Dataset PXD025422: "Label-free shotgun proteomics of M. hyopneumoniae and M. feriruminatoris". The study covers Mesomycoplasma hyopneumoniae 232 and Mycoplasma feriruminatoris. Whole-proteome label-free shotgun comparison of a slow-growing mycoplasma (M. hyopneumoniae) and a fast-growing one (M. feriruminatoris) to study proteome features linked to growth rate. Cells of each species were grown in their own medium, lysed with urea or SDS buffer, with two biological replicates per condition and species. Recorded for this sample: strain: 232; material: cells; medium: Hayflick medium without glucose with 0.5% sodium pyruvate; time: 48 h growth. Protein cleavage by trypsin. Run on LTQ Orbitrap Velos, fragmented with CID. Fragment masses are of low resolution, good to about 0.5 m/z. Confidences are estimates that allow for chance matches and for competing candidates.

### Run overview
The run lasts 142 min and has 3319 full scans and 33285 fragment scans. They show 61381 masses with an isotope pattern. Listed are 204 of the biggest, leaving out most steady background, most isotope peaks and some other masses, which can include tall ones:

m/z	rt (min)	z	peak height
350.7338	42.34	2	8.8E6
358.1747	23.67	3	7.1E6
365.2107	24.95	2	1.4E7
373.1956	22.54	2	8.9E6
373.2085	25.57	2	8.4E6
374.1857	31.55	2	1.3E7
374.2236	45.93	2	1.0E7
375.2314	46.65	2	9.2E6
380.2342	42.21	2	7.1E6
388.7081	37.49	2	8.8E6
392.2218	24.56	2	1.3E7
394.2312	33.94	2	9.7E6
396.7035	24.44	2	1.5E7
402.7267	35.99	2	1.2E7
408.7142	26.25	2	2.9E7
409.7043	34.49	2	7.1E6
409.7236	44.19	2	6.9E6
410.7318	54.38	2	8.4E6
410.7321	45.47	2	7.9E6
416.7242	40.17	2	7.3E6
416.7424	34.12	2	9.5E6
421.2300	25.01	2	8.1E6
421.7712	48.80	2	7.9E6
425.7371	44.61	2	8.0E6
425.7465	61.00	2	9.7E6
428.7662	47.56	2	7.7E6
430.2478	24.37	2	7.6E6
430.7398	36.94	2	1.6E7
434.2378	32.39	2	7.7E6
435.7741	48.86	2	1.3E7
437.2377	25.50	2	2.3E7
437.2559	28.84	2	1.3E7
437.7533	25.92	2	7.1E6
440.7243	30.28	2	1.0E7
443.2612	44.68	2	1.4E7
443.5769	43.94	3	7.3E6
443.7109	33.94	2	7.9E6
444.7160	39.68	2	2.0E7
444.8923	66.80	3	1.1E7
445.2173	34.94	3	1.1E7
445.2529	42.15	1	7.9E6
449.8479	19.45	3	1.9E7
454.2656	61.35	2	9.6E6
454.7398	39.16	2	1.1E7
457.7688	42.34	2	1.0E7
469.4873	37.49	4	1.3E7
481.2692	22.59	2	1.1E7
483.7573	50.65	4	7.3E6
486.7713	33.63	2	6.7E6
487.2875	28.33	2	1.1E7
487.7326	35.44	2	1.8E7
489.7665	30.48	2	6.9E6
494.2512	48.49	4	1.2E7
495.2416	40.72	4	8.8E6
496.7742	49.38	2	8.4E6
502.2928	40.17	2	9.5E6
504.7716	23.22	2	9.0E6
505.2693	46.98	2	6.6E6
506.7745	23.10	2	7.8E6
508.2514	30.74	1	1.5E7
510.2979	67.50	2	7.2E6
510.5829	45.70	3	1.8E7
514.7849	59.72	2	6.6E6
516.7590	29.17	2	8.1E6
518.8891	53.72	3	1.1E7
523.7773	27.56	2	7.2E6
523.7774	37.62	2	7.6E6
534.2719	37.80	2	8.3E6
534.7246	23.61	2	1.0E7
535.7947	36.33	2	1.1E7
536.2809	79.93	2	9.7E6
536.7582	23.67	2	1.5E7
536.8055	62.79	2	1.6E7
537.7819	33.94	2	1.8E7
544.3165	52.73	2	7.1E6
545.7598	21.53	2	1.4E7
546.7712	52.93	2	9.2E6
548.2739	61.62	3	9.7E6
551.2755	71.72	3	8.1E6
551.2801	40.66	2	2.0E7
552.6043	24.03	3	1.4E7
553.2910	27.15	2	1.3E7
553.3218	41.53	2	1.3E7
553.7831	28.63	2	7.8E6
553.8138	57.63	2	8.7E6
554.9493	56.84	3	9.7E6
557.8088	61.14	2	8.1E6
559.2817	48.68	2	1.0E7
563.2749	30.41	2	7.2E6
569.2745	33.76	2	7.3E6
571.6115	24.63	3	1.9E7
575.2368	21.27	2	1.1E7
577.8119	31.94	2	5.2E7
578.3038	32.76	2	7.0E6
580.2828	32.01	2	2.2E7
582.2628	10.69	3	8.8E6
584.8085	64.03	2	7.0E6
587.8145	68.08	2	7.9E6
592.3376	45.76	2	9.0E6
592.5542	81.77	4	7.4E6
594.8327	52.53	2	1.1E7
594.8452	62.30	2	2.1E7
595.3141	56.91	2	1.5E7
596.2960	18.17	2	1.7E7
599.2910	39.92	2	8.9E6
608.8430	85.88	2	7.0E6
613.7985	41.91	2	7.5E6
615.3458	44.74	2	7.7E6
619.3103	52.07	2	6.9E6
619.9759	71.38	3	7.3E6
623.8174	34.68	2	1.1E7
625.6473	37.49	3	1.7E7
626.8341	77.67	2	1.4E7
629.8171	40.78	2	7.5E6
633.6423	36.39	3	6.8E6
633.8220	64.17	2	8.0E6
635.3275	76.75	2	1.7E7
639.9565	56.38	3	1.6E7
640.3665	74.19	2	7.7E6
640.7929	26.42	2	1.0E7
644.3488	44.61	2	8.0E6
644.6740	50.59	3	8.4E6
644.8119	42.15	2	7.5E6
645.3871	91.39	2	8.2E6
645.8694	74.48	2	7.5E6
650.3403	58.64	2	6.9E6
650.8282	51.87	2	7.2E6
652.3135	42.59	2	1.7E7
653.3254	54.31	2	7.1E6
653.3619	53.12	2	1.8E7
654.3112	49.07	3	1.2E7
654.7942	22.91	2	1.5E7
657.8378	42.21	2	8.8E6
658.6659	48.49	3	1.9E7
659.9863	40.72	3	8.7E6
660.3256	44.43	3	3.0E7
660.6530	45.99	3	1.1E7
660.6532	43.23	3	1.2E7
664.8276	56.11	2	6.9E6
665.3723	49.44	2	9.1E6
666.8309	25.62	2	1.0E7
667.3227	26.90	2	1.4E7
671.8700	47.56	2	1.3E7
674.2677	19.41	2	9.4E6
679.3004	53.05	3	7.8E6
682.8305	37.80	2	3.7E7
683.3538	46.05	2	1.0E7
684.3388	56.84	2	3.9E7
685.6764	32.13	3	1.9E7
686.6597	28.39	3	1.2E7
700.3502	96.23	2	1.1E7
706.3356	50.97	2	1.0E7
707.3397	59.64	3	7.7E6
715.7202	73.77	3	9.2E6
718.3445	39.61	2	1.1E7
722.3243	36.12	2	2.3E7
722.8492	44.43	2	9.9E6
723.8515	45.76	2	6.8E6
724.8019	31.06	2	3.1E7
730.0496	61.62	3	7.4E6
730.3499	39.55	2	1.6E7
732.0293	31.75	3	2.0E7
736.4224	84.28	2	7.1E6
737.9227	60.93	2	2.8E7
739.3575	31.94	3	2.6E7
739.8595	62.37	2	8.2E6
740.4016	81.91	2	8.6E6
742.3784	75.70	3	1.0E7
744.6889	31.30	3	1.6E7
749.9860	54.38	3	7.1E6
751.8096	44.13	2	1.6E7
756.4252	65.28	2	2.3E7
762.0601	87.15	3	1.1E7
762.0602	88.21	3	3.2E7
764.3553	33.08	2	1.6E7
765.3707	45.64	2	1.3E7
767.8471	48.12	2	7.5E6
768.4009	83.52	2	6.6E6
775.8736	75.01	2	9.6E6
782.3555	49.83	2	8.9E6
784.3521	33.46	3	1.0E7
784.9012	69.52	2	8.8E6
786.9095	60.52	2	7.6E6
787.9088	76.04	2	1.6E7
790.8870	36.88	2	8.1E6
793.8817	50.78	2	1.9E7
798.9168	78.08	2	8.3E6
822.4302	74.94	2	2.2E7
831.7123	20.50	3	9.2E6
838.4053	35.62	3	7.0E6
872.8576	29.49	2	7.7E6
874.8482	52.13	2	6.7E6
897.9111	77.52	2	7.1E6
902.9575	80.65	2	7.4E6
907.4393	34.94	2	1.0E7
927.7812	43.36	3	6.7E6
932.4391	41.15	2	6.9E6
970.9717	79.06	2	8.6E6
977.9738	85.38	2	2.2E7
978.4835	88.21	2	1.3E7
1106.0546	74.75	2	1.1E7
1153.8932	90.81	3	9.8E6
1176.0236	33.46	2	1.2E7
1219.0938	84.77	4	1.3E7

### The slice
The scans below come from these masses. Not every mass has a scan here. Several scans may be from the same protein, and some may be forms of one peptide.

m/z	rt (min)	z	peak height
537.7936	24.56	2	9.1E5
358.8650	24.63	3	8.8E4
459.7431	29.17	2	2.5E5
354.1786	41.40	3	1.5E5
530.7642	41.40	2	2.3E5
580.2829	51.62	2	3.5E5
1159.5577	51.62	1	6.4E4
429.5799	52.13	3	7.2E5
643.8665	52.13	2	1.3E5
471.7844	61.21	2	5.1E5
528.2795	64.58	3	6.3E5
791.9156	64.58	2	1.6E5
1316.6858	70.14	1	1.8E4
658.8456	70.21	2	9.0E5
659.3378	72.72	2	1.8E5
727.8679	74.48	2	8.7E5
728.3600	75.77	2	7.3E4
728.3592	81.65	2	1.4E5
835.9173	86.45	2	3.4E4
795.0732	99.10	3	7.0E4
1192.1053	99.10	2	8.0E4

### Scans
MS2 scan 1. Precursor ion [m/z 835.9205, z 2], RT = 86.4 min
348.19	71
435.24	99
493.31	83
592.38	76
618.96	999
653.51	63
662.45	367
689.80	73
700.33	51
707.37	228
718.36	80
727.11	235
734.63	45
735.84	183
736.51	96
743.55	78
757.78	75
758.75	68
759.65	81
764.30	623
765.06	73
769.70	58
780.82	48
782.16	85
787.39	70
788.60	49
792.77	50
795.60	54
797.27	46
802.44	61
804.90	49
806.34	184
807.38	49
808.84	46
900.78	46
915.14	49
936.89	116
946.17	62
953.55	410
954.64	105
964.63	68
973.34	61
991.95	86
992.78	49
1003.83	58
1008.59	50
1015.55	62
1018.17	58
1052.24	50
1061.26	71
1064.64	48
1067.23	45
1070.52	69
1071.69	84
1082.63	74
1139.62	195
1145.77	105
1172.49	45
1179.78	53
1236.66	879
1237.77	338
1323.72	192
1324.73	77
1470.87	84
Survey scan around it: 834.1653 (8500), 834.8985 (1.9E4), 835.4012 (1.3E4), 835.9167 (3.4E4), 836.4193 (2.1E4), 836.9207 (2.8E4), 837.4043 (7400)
Best match: SIFSPGEFVDVTGTSK (confidence 99%)
Ion assignments: 348.19: b3, 435.24: b4, 493.31: y5, 592.38: y6, 618.96: y12 2+, 662.45: y13 2+, 700.33: b7-H2O, 707.37: y7, 718.36: b7, 727.11: y14-H2O 2+, 735.84: y14 2+, 806.34: y8, 807.38: y8 isotope, 953.55: y9, 954.64: y9 isotope, 964.63: b9, 1064.64: y10-H2O, 1082.63: y10, 1139.62: y11, 1236.66: y12, 1237.77: y12 isotope, 1323.72: y13, 1324.73: y13 isotope, 1470.87: y14

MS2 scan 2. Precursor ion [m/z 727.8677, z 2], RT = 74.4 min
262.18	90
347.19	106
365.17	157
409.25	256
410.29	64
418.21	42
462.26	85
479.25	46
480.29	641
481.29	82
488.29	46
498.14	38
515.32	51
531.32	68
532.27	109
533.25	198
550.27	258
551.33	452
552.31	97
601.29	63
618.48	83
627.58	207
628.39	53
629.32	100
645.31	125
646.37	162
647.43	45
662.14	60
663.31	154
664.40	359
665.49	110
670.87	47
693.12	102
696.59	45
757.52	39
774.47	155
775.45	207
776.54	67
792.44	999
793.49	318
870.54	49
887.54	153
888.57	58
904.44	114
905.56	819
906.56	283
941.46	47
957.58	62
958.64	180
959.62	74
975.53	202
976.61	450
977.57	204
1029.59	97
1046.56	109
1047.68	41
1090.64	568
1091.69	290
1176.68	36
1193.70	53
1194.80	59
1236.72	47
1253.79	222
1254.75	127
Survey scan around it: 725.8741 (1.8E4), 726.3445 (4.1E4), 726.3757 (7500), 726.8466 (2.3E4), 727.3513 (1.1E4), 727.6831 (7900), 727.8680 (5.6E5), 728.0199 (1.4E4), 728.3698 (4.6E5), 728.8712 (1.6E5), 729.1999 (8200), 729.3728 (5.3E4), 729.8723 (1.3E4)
Best match: NSYNAIQLAAFDK (confidence 99%)
Ion assignments: 262.18: y2, 347.19: b3-H2O, 365.17: b3, 409.25: y3, 410.29: y3 isotope, 462.26: b4-NH3 or y4-H2O, 479.25: b4, 480.29: y4, 481.29: y4 isotope, 532.27: b5-H2O, 533.25: b5-NH3, 550.27: b5, 551.33: y5, 552.31: y5 isotope, 618.48: y11-H2O 2+, 627.58: y11 2+, 645.31: b6-H2O, 646.37: b6-NH3 or y6-H2O, 663.31: b6, 664.40: y6, 665.49: y6 isotope, 670.87: y12 2+, 774.47: y7-H2O or b7-NH3, 775.45: y7-NH3, 776.54: y7-NH3 isotope, 792.44: y7, 793.49: y7 isotope, 887.54: y8-H2O or b8-NH3, 904.44: b8, 905.56: y8, 906.56: y8 isotope, 957.58: b9-H2O, 958.64: y9-H2O or b9-NH3, 975.53: b9, 976.61: y9, 977.57: y9 isotope, 1029.59: b10-NH3, 1046.56: b10, 1047.68: b10 isotope, 1090.64: y10, 1091.69: y10 isotope, 1176.68: b11-NH3, 1193.70: b11, 1236.72: y11-NH3, 1253.79: y11, 1254.75: y11 isotope

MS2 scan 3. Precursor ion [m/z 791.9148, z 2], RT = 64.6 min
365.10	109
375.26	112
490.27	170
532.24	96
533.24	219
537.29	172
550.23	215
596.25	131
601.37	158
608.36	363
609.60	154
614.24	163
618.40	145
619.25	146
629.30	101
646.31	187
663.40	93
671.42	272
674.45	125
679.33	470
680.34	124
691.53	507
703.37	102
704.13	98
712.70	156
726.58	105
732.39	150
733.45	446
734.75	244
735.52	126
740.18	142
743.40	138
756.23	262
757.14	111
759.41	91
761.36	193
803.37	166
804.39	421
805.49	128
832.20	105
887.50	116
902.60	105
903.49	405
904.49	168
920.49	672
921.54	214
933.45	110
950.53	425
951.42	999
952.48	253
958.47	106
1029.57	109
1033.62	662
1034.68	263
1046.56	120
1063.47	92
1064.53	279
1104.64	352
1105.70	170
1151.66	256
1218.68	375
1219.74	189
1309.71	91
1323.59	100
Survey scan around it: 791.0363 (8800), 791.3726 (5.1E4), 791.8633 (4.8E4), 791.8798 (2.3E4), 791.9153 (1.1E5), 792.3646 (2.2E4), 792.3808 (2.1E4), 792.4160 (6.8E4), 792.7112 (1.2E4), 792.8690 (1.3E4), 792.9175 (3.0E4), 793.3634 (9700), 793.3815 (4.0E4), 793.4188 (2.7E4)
Relative to scan 2, the neutral mass is about 128.09 Da heavier. The peaks in common include that scan's b3, b5, b6 and b10. Moved by the same mass: scan 2's y3 to 537.29 (y4 here), y4 to 608.36 (y5 here), y5 to 679.33 (y6 here), y7 to 920.49 (y8 here), y8 to 1033.62 (y9 here).
Best match: NSYNAIQLAAFDKK (confidence 99%)
Ion assignments: 365.10: b3, 532.24: b5-H2O, 533.24: b5-NH3, 537.29: y4, 550.23: b5, 608.36: y5, 646.31: b6-NH3, 663.40: b6, 679.33: y6, 680.34: y6 isotope, 691.53: y12 2+, 887.50: b8-NH3, 903.49: y8-NH3, 920.49: y8, 921.54: y8 isotope, 958.47: b9-NH3, 1029.57: b10-NH3, 1033.62: y9, 1034.68: y9 isotope, 1046.56: b10, 1104.64: y10, 1105.70: y10 isotope, 1218.68: y11, 1219.74: y11 isotope

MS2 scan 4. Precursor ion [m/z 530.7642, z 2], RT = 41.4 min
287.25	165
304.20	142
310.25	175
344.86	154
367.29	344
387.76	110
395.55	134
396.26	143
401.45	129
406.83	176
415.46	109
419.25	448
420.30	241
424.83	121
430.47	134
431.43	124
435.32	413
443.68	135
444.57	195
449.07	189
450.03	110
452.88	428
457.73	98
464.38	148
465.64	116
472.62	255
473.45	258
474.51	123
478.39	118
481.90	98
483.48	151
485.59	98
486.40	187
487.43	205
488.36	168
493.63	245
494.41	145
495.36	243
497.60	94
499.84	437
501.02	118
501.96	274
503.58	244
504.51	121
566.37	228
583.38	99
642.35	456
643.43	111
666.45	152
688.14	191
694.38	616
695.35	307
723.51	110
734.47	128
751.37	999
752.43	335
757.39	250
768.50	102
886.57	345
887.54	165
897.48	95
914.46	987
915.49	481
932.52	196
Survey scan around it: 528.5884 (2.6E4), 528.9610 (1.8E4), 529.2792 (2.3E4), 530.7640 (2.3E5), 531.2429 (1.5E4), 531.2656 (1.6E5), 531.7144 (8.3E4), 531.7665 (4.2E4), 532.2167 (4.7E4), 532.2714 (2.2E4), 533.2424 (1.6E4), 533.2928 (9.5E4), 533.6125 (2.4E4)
Best match: FRDFQGYK (confidence 99%)
Ion assignments: 287.25: b2-NH3, 304.20: b2, 310.25: y2, 367.29: y3, 419.25: b3, 495.36: y4, 566.37: b4, 642.35: y5, 643.43: y5 isotope, 694.38: b5, 695.35: b5 isotope, 751.37: b6, 752.43: b6 isotope, 757.39: y6, 897.48: b7-NH3, 914.46: b7, 915.49: b7 isotope

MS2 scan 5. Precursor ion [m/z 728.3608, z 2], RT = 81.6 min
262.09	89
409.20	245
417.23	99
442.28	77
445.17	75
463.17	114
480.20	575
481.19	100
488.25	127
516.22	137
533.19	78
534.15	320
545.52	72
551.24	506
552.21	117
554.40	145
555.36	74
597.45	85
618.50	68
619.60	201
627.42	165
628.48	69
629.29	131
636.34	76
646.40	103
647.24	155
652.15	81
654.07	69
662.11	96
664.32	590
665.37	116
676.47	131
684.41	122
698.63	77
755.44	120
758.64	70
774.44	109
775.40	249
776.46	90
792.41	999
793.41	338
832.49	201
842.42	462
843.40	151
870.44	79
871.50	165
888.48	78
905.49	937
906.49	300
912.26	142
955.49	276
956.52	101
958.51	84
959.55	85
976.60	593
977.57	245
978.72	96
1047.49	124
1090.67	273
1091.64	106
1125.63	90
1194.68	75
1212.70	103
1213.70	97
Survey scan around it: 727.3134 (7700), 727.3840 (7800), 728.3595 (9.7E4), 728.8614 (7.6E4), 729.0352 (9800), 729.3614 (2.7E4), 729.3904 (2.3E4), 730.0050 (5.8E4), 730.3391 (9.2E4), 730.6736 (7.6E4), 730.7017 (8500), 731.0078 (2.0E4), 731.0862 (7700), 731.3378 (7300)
Against scan 2, the neutral mass is about 0.99 Da heavier. The peaks in common include scan 2's y2, y3, y4, y5 and y6.
Best match: NSYNAIQ(+0.98)LAAFDK (confidence 65%); else N(+0.98)SYNAIQLAAFDK (confidence 30%)
The peaks do not settle the modification site.
Ion assignments, assuming the first: 262.09: y2, 409.20: y3, 463.17: y4-NH3, 480.20: y4, 481.19: y4 isotope, 533.19: b5-NH3, 551.24: y5, 552.21: y5 isotope, 646.40: y6-H2O, 664.32: y6, 665.37: y6 isotope, 775.40: y7-H2O or b7-NH3, 792.41: b7, 793.41: y7, 905.49: b8, 906.49: y8, 958.51: b9-H2O, 959.55: y9-H2O, 976.60: b9, 977.57: y9, 978.72: y9 isotope, 1047.49: b10, 1194.68: b11

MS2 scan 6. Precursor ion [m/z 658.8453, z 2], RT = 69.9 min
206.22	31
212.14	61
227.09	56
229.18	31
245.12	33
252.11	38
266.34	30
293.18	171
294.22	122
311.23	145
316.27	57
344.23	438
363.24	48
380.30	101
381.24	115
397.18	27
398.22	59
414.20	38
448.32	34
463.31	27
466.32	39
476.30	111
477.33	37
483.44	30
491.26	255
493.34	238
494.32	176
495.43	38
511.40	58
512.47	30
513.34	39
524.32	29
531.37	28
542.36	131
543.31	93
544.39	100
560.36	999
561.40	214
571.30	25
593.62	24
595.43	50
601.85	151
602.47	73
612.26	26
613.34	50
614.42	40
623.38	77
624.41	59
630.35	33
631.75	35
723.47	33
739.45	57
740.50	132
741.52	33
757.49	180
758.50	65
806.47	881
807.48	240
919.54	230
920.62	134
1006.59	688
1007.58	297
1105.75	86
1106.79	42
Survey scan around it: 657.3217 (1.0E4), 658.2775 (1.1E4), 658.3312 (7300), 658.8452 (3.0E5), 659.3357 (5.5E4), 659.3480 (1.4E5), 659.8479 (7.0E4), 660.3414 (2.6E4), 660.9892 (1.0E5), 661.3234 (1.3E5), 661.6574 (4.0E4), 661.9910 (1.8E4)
Best match: NPVSLFVPNSDK (confidence 99%)
Ion assignments: 212.14: b2, 245.12: y2-NH3, 293.18: b3-H2O, 311.23: b3, 380.30: b4-H2O, 381.24: b4-NH3, 398.22: b4, 463.31: y4, 483.44: a5, 493.34: b5-H2O, 511.40: b5, 542.36: y5-H2O, 544.39: y10-H2O 2+, 560.36: y5, 561.40: y5 isotope, 601.85: y11 2+, 739.45: b7-H2O, 740.50: b7-NH3, 741.52: b7-NH3 isotope, 757.49: b7, 758.50: b7 isotope, 806.47: y7, 807.48: y7 isotope, 919.54: y8, 920.62: y8 isotope, 1006.59: y9, 1007.58: y9 isotope, 1105.75: y10, 1106.79: y10 isotope

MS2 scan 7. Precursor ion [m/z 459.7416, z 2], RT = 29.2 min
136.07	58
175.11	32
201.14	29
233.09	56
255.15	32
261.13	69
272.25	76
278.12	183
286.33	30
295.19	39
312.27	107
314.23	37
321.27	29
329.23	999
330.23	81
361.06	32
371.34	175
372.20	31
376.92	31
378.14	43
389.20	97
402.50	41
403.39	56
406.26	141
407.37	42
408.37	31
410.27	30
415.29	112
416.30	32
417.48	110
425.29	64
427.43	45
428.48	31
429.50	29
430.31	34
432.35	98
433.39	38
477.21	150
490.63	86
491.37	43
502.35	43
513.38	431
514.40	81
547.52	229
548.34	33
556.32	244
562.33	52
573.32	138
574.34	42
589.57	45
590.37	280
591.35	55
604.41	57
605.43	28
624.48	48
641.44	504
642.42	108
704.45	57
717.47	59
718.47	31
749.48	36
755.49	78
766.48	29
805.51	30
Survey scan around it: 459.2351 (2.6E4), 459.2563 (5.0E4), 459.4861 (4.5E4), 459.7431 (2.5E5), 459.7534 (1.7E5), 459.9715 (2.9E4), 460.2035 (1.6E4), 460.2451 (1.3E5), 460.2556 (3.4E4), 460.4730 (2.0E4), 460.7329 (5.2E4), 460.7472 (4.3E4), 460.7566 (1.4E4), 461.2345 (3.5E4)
Best match: YNQAIGPR (confidence 99%)
Ion assignments: 175.11: y1, 261.13: b2-NH3, 272.25: y2, 278.12: b2, 312.27: y3-NH3, 329.23: y3, 389.20: b3-NH3, 406.26: b3, 407.37: b3 isotope, 425.29: y4-NH3, 477.21: b4, 513.38: y5, 514.40: y5 isotope, 562.33: a5, 573.32: b5-NH3, 574.34: b5-NH3 isotope, 590.37: b5, 591.35: b5 isotope, 624.48: y6-NH3, 641.44: y6, 642.42: y6 isotope, 755.49: y7

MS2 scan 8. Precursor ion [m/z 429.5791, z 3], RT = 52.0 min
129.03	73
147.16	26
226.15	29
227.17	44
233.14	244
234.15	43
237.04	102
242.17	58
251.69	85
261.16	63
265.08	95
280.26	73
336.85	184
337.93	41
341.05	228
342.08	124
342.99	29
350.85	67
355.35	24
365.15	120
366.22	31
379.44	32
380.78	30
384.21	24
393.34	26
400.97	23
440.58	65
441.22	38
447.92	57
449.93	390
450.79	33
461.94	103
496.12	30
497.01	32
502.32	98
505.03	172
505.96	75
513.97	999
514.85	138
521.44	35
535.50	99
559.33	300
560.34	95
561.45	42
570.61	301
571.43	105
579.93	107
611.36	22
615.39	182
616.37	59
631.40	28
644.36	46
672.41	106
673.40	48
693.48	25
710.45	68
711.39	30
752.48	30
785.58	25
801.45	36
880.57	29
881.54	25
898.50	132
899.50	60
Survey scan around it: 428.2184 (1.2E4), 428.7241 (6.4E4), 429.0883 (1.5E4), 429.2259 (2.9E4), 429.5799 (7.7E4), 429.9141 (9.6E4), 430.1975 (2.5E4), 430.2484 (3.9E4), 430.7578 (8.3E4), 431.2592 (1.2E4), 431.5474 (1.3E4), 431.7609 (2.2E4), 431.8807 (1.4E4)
Best match: FLKPEIGHFAK (confidence 99%)
Ion assignments: 147.16: y1, 233.14: a2, 251.69: y4 2+, 261.16: b2, 280.26: y5 2+, 336.85: y6 2+, 365.15: y3, 366.22: y3 isotope, 393.34: b7 2+, 449.93: y8 2+, 461.94: b8 2+, 502.32: y4, 505.03: y9-H2O 2+, 513.97: y9 2+, 535.50: b9 2+, 559.33: y5, 560.34: y5 isotope, 570.61: y10 2+, 615.39: b5, 616.37: b5 isotope, 672.41: y6, 673.40: y6 isotope, 710.45: b6-H2O, 785.58: b7, 801.45: y7, 898.50: y8, 899.50: y8 isotope

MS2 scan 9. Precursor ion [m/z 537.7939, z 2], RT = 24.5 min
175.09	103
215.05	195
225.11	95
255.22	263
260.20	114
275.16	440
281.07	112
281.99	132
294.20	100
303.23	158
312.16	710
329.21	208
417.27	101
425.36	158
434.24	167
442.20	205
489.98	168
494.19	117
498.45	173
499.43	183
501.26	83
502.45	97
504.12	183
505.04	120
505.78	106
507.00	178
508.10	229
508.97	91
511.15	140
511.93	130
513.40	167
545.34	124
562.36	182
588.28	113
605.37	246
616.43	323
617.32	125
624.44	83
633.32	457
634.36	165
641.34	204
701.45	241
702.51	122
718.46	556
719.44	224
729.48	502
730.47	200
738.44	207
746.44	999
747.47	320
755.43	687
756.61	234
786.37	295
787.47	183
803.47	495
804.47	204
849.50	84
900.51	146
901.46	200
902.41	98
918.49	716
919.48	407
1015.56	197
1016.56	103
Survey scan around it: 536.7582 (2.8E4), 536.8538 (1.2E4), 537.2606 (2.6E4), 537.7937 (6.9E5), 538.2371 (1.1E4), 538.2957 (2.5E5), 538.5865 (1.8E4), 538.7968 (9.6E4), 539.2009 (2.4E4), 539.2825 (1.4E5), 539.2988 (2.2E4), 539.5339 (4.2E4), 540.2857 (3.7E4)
Compared with scan 7, the neutral mass is about 156.10 Da heavier. The peaks in common include scan 7's y1, y3, y5, y6 and y7. Moved by the same mass: scan 7's b2 to 434.24 (b3 here), b3 to 562.36 (b4 here), b4 to 633.32 (b5 here), b5 to 746.44 (b6 here).
Best match: RYNQAIGPR (confidence 99%)
Ion assignments: 175.09: y1, 303.23: b2-NH3, 329.21: y3, 417.27: b3-NH3, 434.24: b3, 442.20: y4, 513.40: y5, 545.34: b4-NH3, 562.36: b4, 605.37: a5, 633.32: b5, 634.36: b5 isotope, 641.34: y6, 738.44: y7-NH3, 746.44: b6, 747.47: b6 isotope, 755.43: y7, 756.61: y7 isotope, 786.37: b7-NH3, 787.47: b7-NH3 isotope, 803.47: b7, 804.47: b7 isotope, 900.51: b8, 901.46: y8-NH3, 902.41: y8-NH3 isotope, 918.49: y8, 919.48: y8 isotope

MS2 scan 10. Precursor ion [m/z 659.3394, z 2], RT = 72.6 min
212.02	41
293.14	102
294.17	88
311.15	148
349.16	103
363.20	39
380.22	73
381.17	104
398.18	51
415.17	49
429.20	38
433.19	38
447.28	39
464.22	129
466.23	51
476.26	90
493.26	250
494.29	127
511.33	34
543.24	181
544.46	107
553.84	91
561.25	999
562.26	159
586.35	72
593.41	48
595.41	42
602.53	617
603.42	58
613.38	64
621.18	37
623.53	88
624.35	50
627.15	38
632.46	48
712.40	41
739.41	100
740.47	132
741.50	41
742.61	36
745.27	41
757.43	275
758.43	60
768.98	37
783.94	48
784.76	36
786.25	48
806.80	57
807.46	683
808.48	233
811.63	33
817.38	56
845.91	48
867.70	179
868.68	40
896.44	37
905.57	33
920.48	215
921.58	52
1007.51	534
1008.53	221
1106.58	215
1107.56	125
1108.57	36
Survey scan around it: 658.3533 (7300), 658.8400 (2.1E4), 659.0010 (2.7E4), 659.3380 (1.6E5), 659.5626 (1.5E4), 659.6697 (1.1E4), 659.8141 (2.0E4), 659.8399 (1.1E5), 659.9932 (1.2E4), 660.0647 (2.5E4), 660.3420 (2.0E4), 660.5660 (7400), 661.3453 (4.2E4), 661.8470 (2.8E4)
Against scan 6, this peptide measures about 0.99 Da heavier. Shared peaks include that scan's b2, b3, b4, b5 and b7.
Best match: NPVSLFVPN(+0.98)SDK (confidence 95%)
Ion assignments: 212.02: b2, 293.14: b3-H2O, 311.15: b3, 349.16: y3, 380.22: b4-H2O, 381.17: b4-NH3, 398.18: b4, 447.28: y4-NH3, 464.22: y4, 493.26: b5-H2O, 511.33: b5, 543.24: y5-H2O, 553.84: y10 2+, 561.25: y5, 562.26: y5 isotope, 602.53: y11 2+, 739.41: b7-H2O, 740.47: b7-NH3, 741.50: b7-NH3 isotope, 757.43: b7, 758.43: b7 isotope, 807.46: y7, 808.48: y7 isotope, 920.48: y8, 921.58: y8 isotope, 1007.51: y9, 1008.53: y9 isotope, 1106.58: y10, 1107.56: y10 isotope

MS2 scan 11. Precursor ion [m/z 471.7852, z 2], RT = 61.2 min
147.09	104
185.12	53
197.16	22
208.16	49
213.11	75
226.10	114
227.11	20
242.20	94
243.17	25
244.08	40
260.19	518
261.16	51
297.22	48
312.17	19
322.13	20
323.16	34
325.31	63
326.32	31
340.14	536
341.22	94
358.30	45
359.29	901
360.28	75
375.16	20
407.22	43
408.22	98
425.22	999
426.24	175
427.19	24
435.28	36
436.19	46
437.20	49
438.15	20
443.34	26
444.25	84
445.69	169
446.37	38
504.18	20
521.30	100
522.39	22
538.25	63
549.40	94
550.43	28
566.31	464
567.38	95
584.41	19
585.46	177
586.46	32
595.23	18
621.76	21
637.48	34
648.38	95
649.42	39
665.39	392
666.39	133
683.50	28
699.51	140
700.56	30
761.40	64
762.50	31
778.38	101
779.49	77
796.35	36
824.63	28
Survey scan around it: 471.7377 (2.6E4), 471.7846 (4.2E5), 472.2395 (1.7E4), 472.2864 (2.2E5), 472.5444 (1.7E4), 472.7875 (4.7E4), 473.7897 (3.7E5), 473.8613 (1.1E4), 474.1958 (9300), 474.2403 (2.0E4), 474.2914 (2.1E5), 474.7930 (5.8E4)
Best match: ENNLLVLK (confidence 90%)
Ion assignments: 147.09: y1, 226.10: b2-H2O, 242.20: y2-H2O, 244.08: b2, 260.19: y2, 340.14: b3-H2O, 358.30: b3, 359.29: y3, 360.28: y3 isotope, 566.31: b5-H2O, 567.38: b5-H2O isotope, 584.41: b5, 585.46: y5, 586.46: y5 isotope, 665.39: b6-H2O, 683.50: b6, 699.51: y6, 700.56: y6 isotope, 778.38: b7-H2O

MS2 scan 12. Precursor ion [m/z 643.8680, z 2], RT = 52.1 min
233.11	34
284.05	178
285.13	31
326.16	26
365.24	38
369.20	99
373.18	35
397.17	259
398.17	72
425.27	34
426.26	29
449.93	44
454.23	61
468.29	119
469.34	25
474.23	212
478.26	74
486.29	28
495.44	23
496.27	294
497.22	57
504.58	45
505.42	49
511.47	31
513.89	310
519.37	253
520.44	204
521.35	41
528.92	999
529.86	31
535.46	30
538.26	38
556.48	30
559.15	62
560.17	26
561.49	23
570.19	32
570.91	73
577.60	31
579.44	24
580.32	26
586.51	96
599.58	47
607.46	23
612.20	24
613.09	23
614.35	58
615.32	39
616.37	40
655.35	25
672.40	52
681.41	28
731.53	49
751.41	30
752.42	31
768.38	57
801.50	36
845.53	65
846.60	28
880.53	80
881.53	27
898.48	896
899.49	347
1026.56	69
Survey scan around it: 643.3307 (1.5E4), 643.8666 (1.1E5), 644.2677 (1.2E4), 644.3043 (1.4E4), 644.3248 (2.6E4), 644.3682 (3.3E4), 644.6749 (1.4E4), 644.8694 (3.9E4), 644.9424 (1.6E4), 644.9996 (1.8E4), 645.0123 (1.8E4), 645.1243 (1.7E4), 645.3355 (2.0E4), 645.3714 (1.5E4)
The same neutral mass as scan 8, at another charge and at about the same time. Shared peaks include scan 8's y3, y5, y6, y7, y8 and y9 2+.
Best match: FLKPEIGHFAK (confidence 99%)
Ion assignments: 233.11: a2, 365.24: y3, 468.29: b4-H2O, 486.29: b4, 513.89: y9 2+, 559.15: y5, 560.17: y5 isotope, 655.35: y6-NH3, 672.40: y6, 768.38: b7-NH3, 801.50: y7, 880.53: y8-H2O, 898.48: y8, 899.49: y8 isotope, 1026.56: y9

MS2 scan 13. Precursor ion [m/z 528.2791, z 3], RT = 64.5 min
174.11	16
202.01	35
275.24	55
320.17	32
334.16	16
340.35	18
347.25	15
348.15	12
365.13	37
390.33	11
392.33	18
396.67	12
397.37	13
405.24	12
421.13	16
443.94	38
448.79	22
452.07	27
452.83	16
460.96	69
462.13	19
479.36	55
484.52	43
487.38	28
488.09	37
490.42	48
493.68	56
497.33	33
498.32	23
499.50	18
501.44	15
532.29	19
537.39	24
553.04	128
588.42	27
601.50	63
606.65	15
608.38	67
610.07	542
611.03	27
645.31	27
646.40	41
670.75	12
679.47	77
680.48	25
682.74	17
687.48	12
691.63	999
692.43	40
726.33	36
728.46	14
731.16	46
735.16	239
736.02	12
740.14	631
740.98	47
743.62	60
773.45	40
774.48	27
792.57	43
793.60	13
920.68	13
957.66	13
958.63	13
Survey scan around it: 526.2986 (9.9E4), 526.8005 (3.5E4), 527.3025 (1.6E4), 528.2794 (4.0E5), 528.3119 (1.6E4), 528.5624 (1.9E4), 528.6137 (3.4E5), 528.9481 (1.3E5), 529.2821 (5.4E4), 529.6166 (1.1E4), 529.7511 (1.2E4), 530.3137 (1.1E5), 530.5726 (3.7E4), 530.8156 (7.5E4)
Same neutral mass as scan 3, at another charge and at about the same time. The peaks in common include scan 3's b3, y4, y5, y6 and y12 2+.
Best match: NSYNAIQLAAFDKK (confidence 99%)
Ion assignments: 202.01: b2, 275.24: y2, 365.13: b3, 460.96: y8 2+, 537.39: y4, 553.04: y10 2+, 588.42: b11-H2O 2+, 608.38: y5, 610.07: y11 2+, 645.31: b6-H2O, 679.47: y6, 680.48: y6 isotope, 691.63: y12 2+, 735.16: y13 2+, 773.45: b7-H2O, 792.57: y7, 793.60: y7 isotope

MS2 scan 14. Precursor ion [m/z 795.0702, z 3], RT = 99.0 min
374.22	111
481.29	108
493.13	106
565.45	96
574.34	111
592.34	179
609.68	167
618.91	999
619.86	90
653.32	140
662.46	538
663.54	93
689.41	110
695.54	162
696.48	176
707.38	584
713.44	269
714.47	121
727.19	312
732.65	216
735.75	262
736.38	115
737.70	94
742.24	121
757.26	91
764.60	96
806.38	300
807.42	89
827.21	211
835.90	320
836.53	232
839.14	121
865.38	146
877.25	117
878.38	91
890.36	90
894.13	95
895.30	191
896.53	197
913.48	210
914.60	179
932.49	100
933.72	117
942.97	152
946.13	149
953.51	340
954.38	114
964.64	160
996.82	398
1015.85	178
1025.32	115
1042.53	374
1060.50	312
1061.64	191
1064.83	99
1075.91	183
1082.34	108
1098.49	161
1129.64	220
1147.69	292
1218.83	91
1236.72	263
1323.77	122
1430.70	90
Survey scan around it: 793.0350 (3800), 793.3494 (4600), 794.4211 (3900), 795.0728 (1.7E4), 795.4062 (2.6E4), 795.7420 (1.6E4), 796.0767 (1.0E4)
Against scan 1, the neutral mass is about 712.36 Da heavier. Shared peaks include that scan's y7, y8, y9, y12, y12 2+, y13, y13 2+ and y14 2+. Shifted by that mass: scan 1's b3 to 1060.50 (b10 here), b4 to 1147.69 (b11 here), b7 to 1430.70 (b14 here).
Best match: LGQTVDVSIFSPGEFVDVTGTSK (confidence 99%)
Ion assignments: 374.22: y4-H2O, 481.29: b5-H2O, 493.13: y5, 565.45: b11-H2O 2+, 574.34: b11 2+ or y6-H2O, 592.34: y6, 618.91: y12 2+, 662.46: y13 2+, 707.38: y7, 713.44: b7, 714.47: b7 isotope, 735.75: y14 2+, 806.38: y8, 807.42: y8 isotope, 835.90: y16 2+, 839.14: b16 2+, 896.53: b17 2+ or b9-NH3, 913.48: b9, 942.97: y18 2+, 946.13: b18 2+, 953.51: y9, 954.38: y9 isotope, 996.82: b19 2+, 1025.32: b20 2+, 1042.53: b10-H2O, 1060.50: b10, 1061.64: b10 isotope, 1129.64: b11-H2O, 1147.69: b11, 1236.72: y12, 1323.77: y13, 1430.70: b14

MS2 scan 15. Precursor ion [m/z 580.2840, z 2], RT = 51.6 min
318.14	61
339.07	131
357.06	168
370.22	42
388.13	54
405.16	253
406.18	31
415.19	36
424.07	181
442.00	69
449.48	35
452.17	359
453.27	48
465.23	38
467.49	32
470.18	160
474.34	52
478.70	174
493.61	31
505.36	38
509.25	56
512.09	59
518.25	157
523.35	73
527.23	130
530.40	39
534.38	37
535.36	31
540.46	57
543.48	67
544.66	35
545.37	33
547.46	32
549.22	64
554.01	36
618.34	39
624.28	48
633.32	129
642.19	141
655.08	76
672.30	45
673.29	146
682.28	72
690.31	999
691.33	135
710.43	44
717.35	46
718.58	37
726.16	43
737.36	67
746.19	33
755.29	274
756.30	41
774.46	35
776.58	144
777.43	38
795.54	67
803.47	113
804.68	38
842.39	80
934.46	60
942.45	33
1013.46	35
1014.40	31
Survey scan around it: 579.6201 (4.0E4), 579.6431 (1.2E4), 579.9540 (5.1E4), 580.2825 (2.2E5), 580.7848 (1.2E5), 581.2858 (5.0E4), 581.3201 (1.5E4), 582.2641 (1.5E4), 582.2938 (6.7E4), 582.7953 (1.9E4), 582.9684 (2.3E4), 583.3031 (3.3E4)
Best match: (-17.03)-QTGSLGDISGNK (confidence 99%)
Ion assignments: 318.14: y3, 339.07: b4-H2O, 357.06: b4, 388.13: y4-NH3, 405.16: y4, 406.18: y4 isotope, 452.17: b5-H2O, 470.18: b5, 509.25: b6-H2O, 518.25: y5, 527.23: b6, 624.28: b7-H2O, 633.32: y6, 642.19: b7, 672.30: y7-H2O, 673.29: y7-NH3, 690.31: y7, 691.33: y7 isotope, 737.36: b8-H2O, 755.29: b8, 756.30: b8 isotope, 803.47: y8, 842.39: b9, 1013.46: b11

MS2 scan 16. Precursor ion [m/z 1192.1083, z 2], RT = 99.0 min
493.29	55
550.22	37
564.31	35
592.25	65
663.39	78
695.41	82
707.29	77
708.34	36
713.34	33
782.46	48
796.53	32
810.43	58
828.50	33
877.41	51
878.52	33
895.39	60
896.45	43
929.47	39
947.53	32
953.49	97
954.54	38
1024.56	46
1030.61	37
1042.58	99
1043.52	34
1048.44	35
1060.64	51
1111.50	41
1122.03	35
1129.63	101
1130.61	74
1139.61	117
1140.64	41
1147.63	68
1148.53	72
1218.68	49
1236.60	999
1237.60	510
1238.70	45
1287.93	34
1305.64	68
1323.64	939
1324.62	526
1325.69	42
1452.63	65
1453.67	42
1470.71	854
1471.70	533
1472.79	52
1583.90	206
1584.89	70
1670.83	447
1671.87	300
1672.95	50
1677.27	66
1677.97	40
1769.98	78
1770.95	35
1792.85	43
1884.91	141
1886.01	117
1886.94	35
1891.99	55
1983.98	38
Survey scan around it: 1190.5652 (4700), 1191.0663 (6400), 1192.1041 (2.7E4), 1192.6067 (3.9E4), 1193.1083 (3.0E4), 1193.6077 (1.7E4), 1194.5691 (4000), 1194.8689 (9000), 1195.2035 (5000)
The same neutral mass as scan 14, in a different charge state and at about the same time. The peaks in common include scan 14's b10, b11, y5, y6, y7, y9, y12 and y13.
Best match: LGQTVDVSIFSPGEFVDVTGTSK (confidence 99%)
Ion assignments: 493.29: y5, 592.25: y6, 695.41: b7-H2O, 707.29: y7, 708.34: y7 isotope, 713.34: b7, 782.46: b8-H2O, 895.39: b9-H2O, 953.49: y9, 954.54: y9 isotope, 1042.58: b10-H2O, 1060.64: b10, 1129.63: b11-H2O, 1139.61: y11, 1140.64: y11 isotope, 1147.63: b11, 1218.68: y12-H2O, 1236.60: y12, 1237.60: y12 isotope, 1305.64: y13-H2O, 1323.64: y13, 1324.62: y13 isotope, 1452.63: y14-H2O, 1470.71: y14, 1471.70: y14 isotope, 1583.90: y15, 1584.89: y15 isotope, 1670.83: y16, 1671.87: y16 isotope, 1769.98: y17, 1770.95: y17 isotope, 1884.91: y18, 1886.01: y18 isotope, 1983.98: y19

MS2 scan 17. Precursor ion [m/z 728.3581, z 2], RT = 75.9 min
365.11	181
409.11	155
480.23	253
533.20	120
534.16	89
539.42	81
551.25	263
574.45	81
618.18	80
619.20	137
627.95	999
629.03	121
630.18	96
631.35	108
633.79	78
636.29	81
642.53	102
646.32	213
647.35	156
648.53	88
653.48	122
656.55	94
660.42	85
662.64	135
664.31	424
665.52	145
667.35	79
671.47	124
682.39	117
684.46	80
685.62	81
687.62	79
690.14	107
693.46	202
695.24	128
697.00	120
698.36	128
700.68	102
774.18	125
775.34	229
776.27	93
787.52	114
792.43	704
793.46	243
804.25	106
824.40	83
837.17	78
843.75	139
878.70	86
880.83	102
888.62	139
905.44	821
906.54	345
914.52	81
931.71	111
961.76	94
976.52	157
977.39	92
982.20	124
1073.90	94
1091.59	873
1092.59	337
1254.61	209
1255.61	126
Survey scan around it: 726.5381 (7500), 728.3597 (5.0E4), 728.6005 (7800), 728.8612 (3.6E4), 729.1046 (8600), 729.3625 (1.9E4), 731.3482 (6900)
Against scan 2, this peptide measures about 0.98 Da heavier. Shared peaks include scan 2's b3, y3, y4, y5, y6 and y11 2+.
Best match: NSYNAIQ(+0.98)LAAFDK (confidence 85%); else NSYN(+0.98)AIQLAAFDK (confidence 10%)
The peaks do not settle the modification site.
Ion assignments, assuming the first: 365.11: b3, 409.11: y3, 480.23: y4, 533.20: b5-NH3, 551.25: y5, 627.95: y11 2+, 646.32: b6-NH3 or y6-H2O, 664.31: y6, 671.47: y12 2+, 775.34: b7-NH3, 776.27: b7-NH3 isotope, 792.43: b7, 905.44: b8, 906.54: y8, 976.52: b9, 977.39: b9 isotope, 1091.59: y10, 1092.59: y10 isotope, 1254.61: y11, 1255.61: y11 isotope

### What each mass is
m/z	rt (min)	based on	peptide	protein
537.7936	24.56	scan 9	RYNQAIGPR	rplC
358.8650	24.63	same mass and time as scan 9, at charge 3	RYNQAIGPR	rplC
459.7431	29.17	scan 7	YNQAIGPR	rplC
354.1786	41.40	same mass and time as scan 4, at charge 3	FRDFQGYK	rplC
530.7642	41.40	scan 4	FRDFQGYK	rplC
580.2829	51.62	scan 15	(-17.03)-QTGSLGDISGNK	rplC
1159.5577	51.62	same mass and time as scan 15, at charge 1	(-17.03)-QTGSLGDISGNK	rplC
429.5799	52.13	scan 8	FLKPEIGHFAK	rplC
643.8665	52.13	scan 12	FLKPEIGHFAK	rplC
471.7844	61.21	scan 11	ENNLLVLK	rplC
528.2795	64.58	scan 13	NSYNAIQLAAFDKK	rplC
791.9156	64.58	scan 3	NSYNAIQLAAFDKK	rplC
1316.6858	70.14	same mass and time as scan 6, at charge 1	NPVSLFVPNSDK	rplC
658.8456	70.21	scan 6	NPVSLFVPNSDK	rplC
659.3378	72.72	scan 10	NPVSLFVPN(+0.98)SDK	rplC
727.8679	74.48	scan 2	NSYNAIQLAAFDK	rplC
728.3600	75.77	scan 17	NSYNAIQ(+0.98)LAAFDK (site uncertain)	rplC
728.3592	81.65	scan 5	NSYNAIQ(+0.98)LAAFDK (site uncertain)	rplC
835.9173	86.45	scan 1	SIFSPGEFVDVTGTSK	rplC
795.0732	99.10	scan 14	LGQTVDVSIFSPGEFVDVTGTSK	rplC
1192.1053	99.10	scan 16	LGQTVDVSIFSPGEFVDVTGTSK	rplC

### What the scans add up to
- Scans 1, 2, 3, 4, 5, 6, 7, 8, 9, 10, 11, 12, 13, 14, 15, 16 and 17: 11 peptides of Large ribosomal subunit protein uL3 (rplC, Q601L5, Mesomycoplasma hyopneumoniae). These scans cover residues 43-56, 60-70, 82-112, 122-130, 143-154, 183-190 and 214-225 of its 230 residues.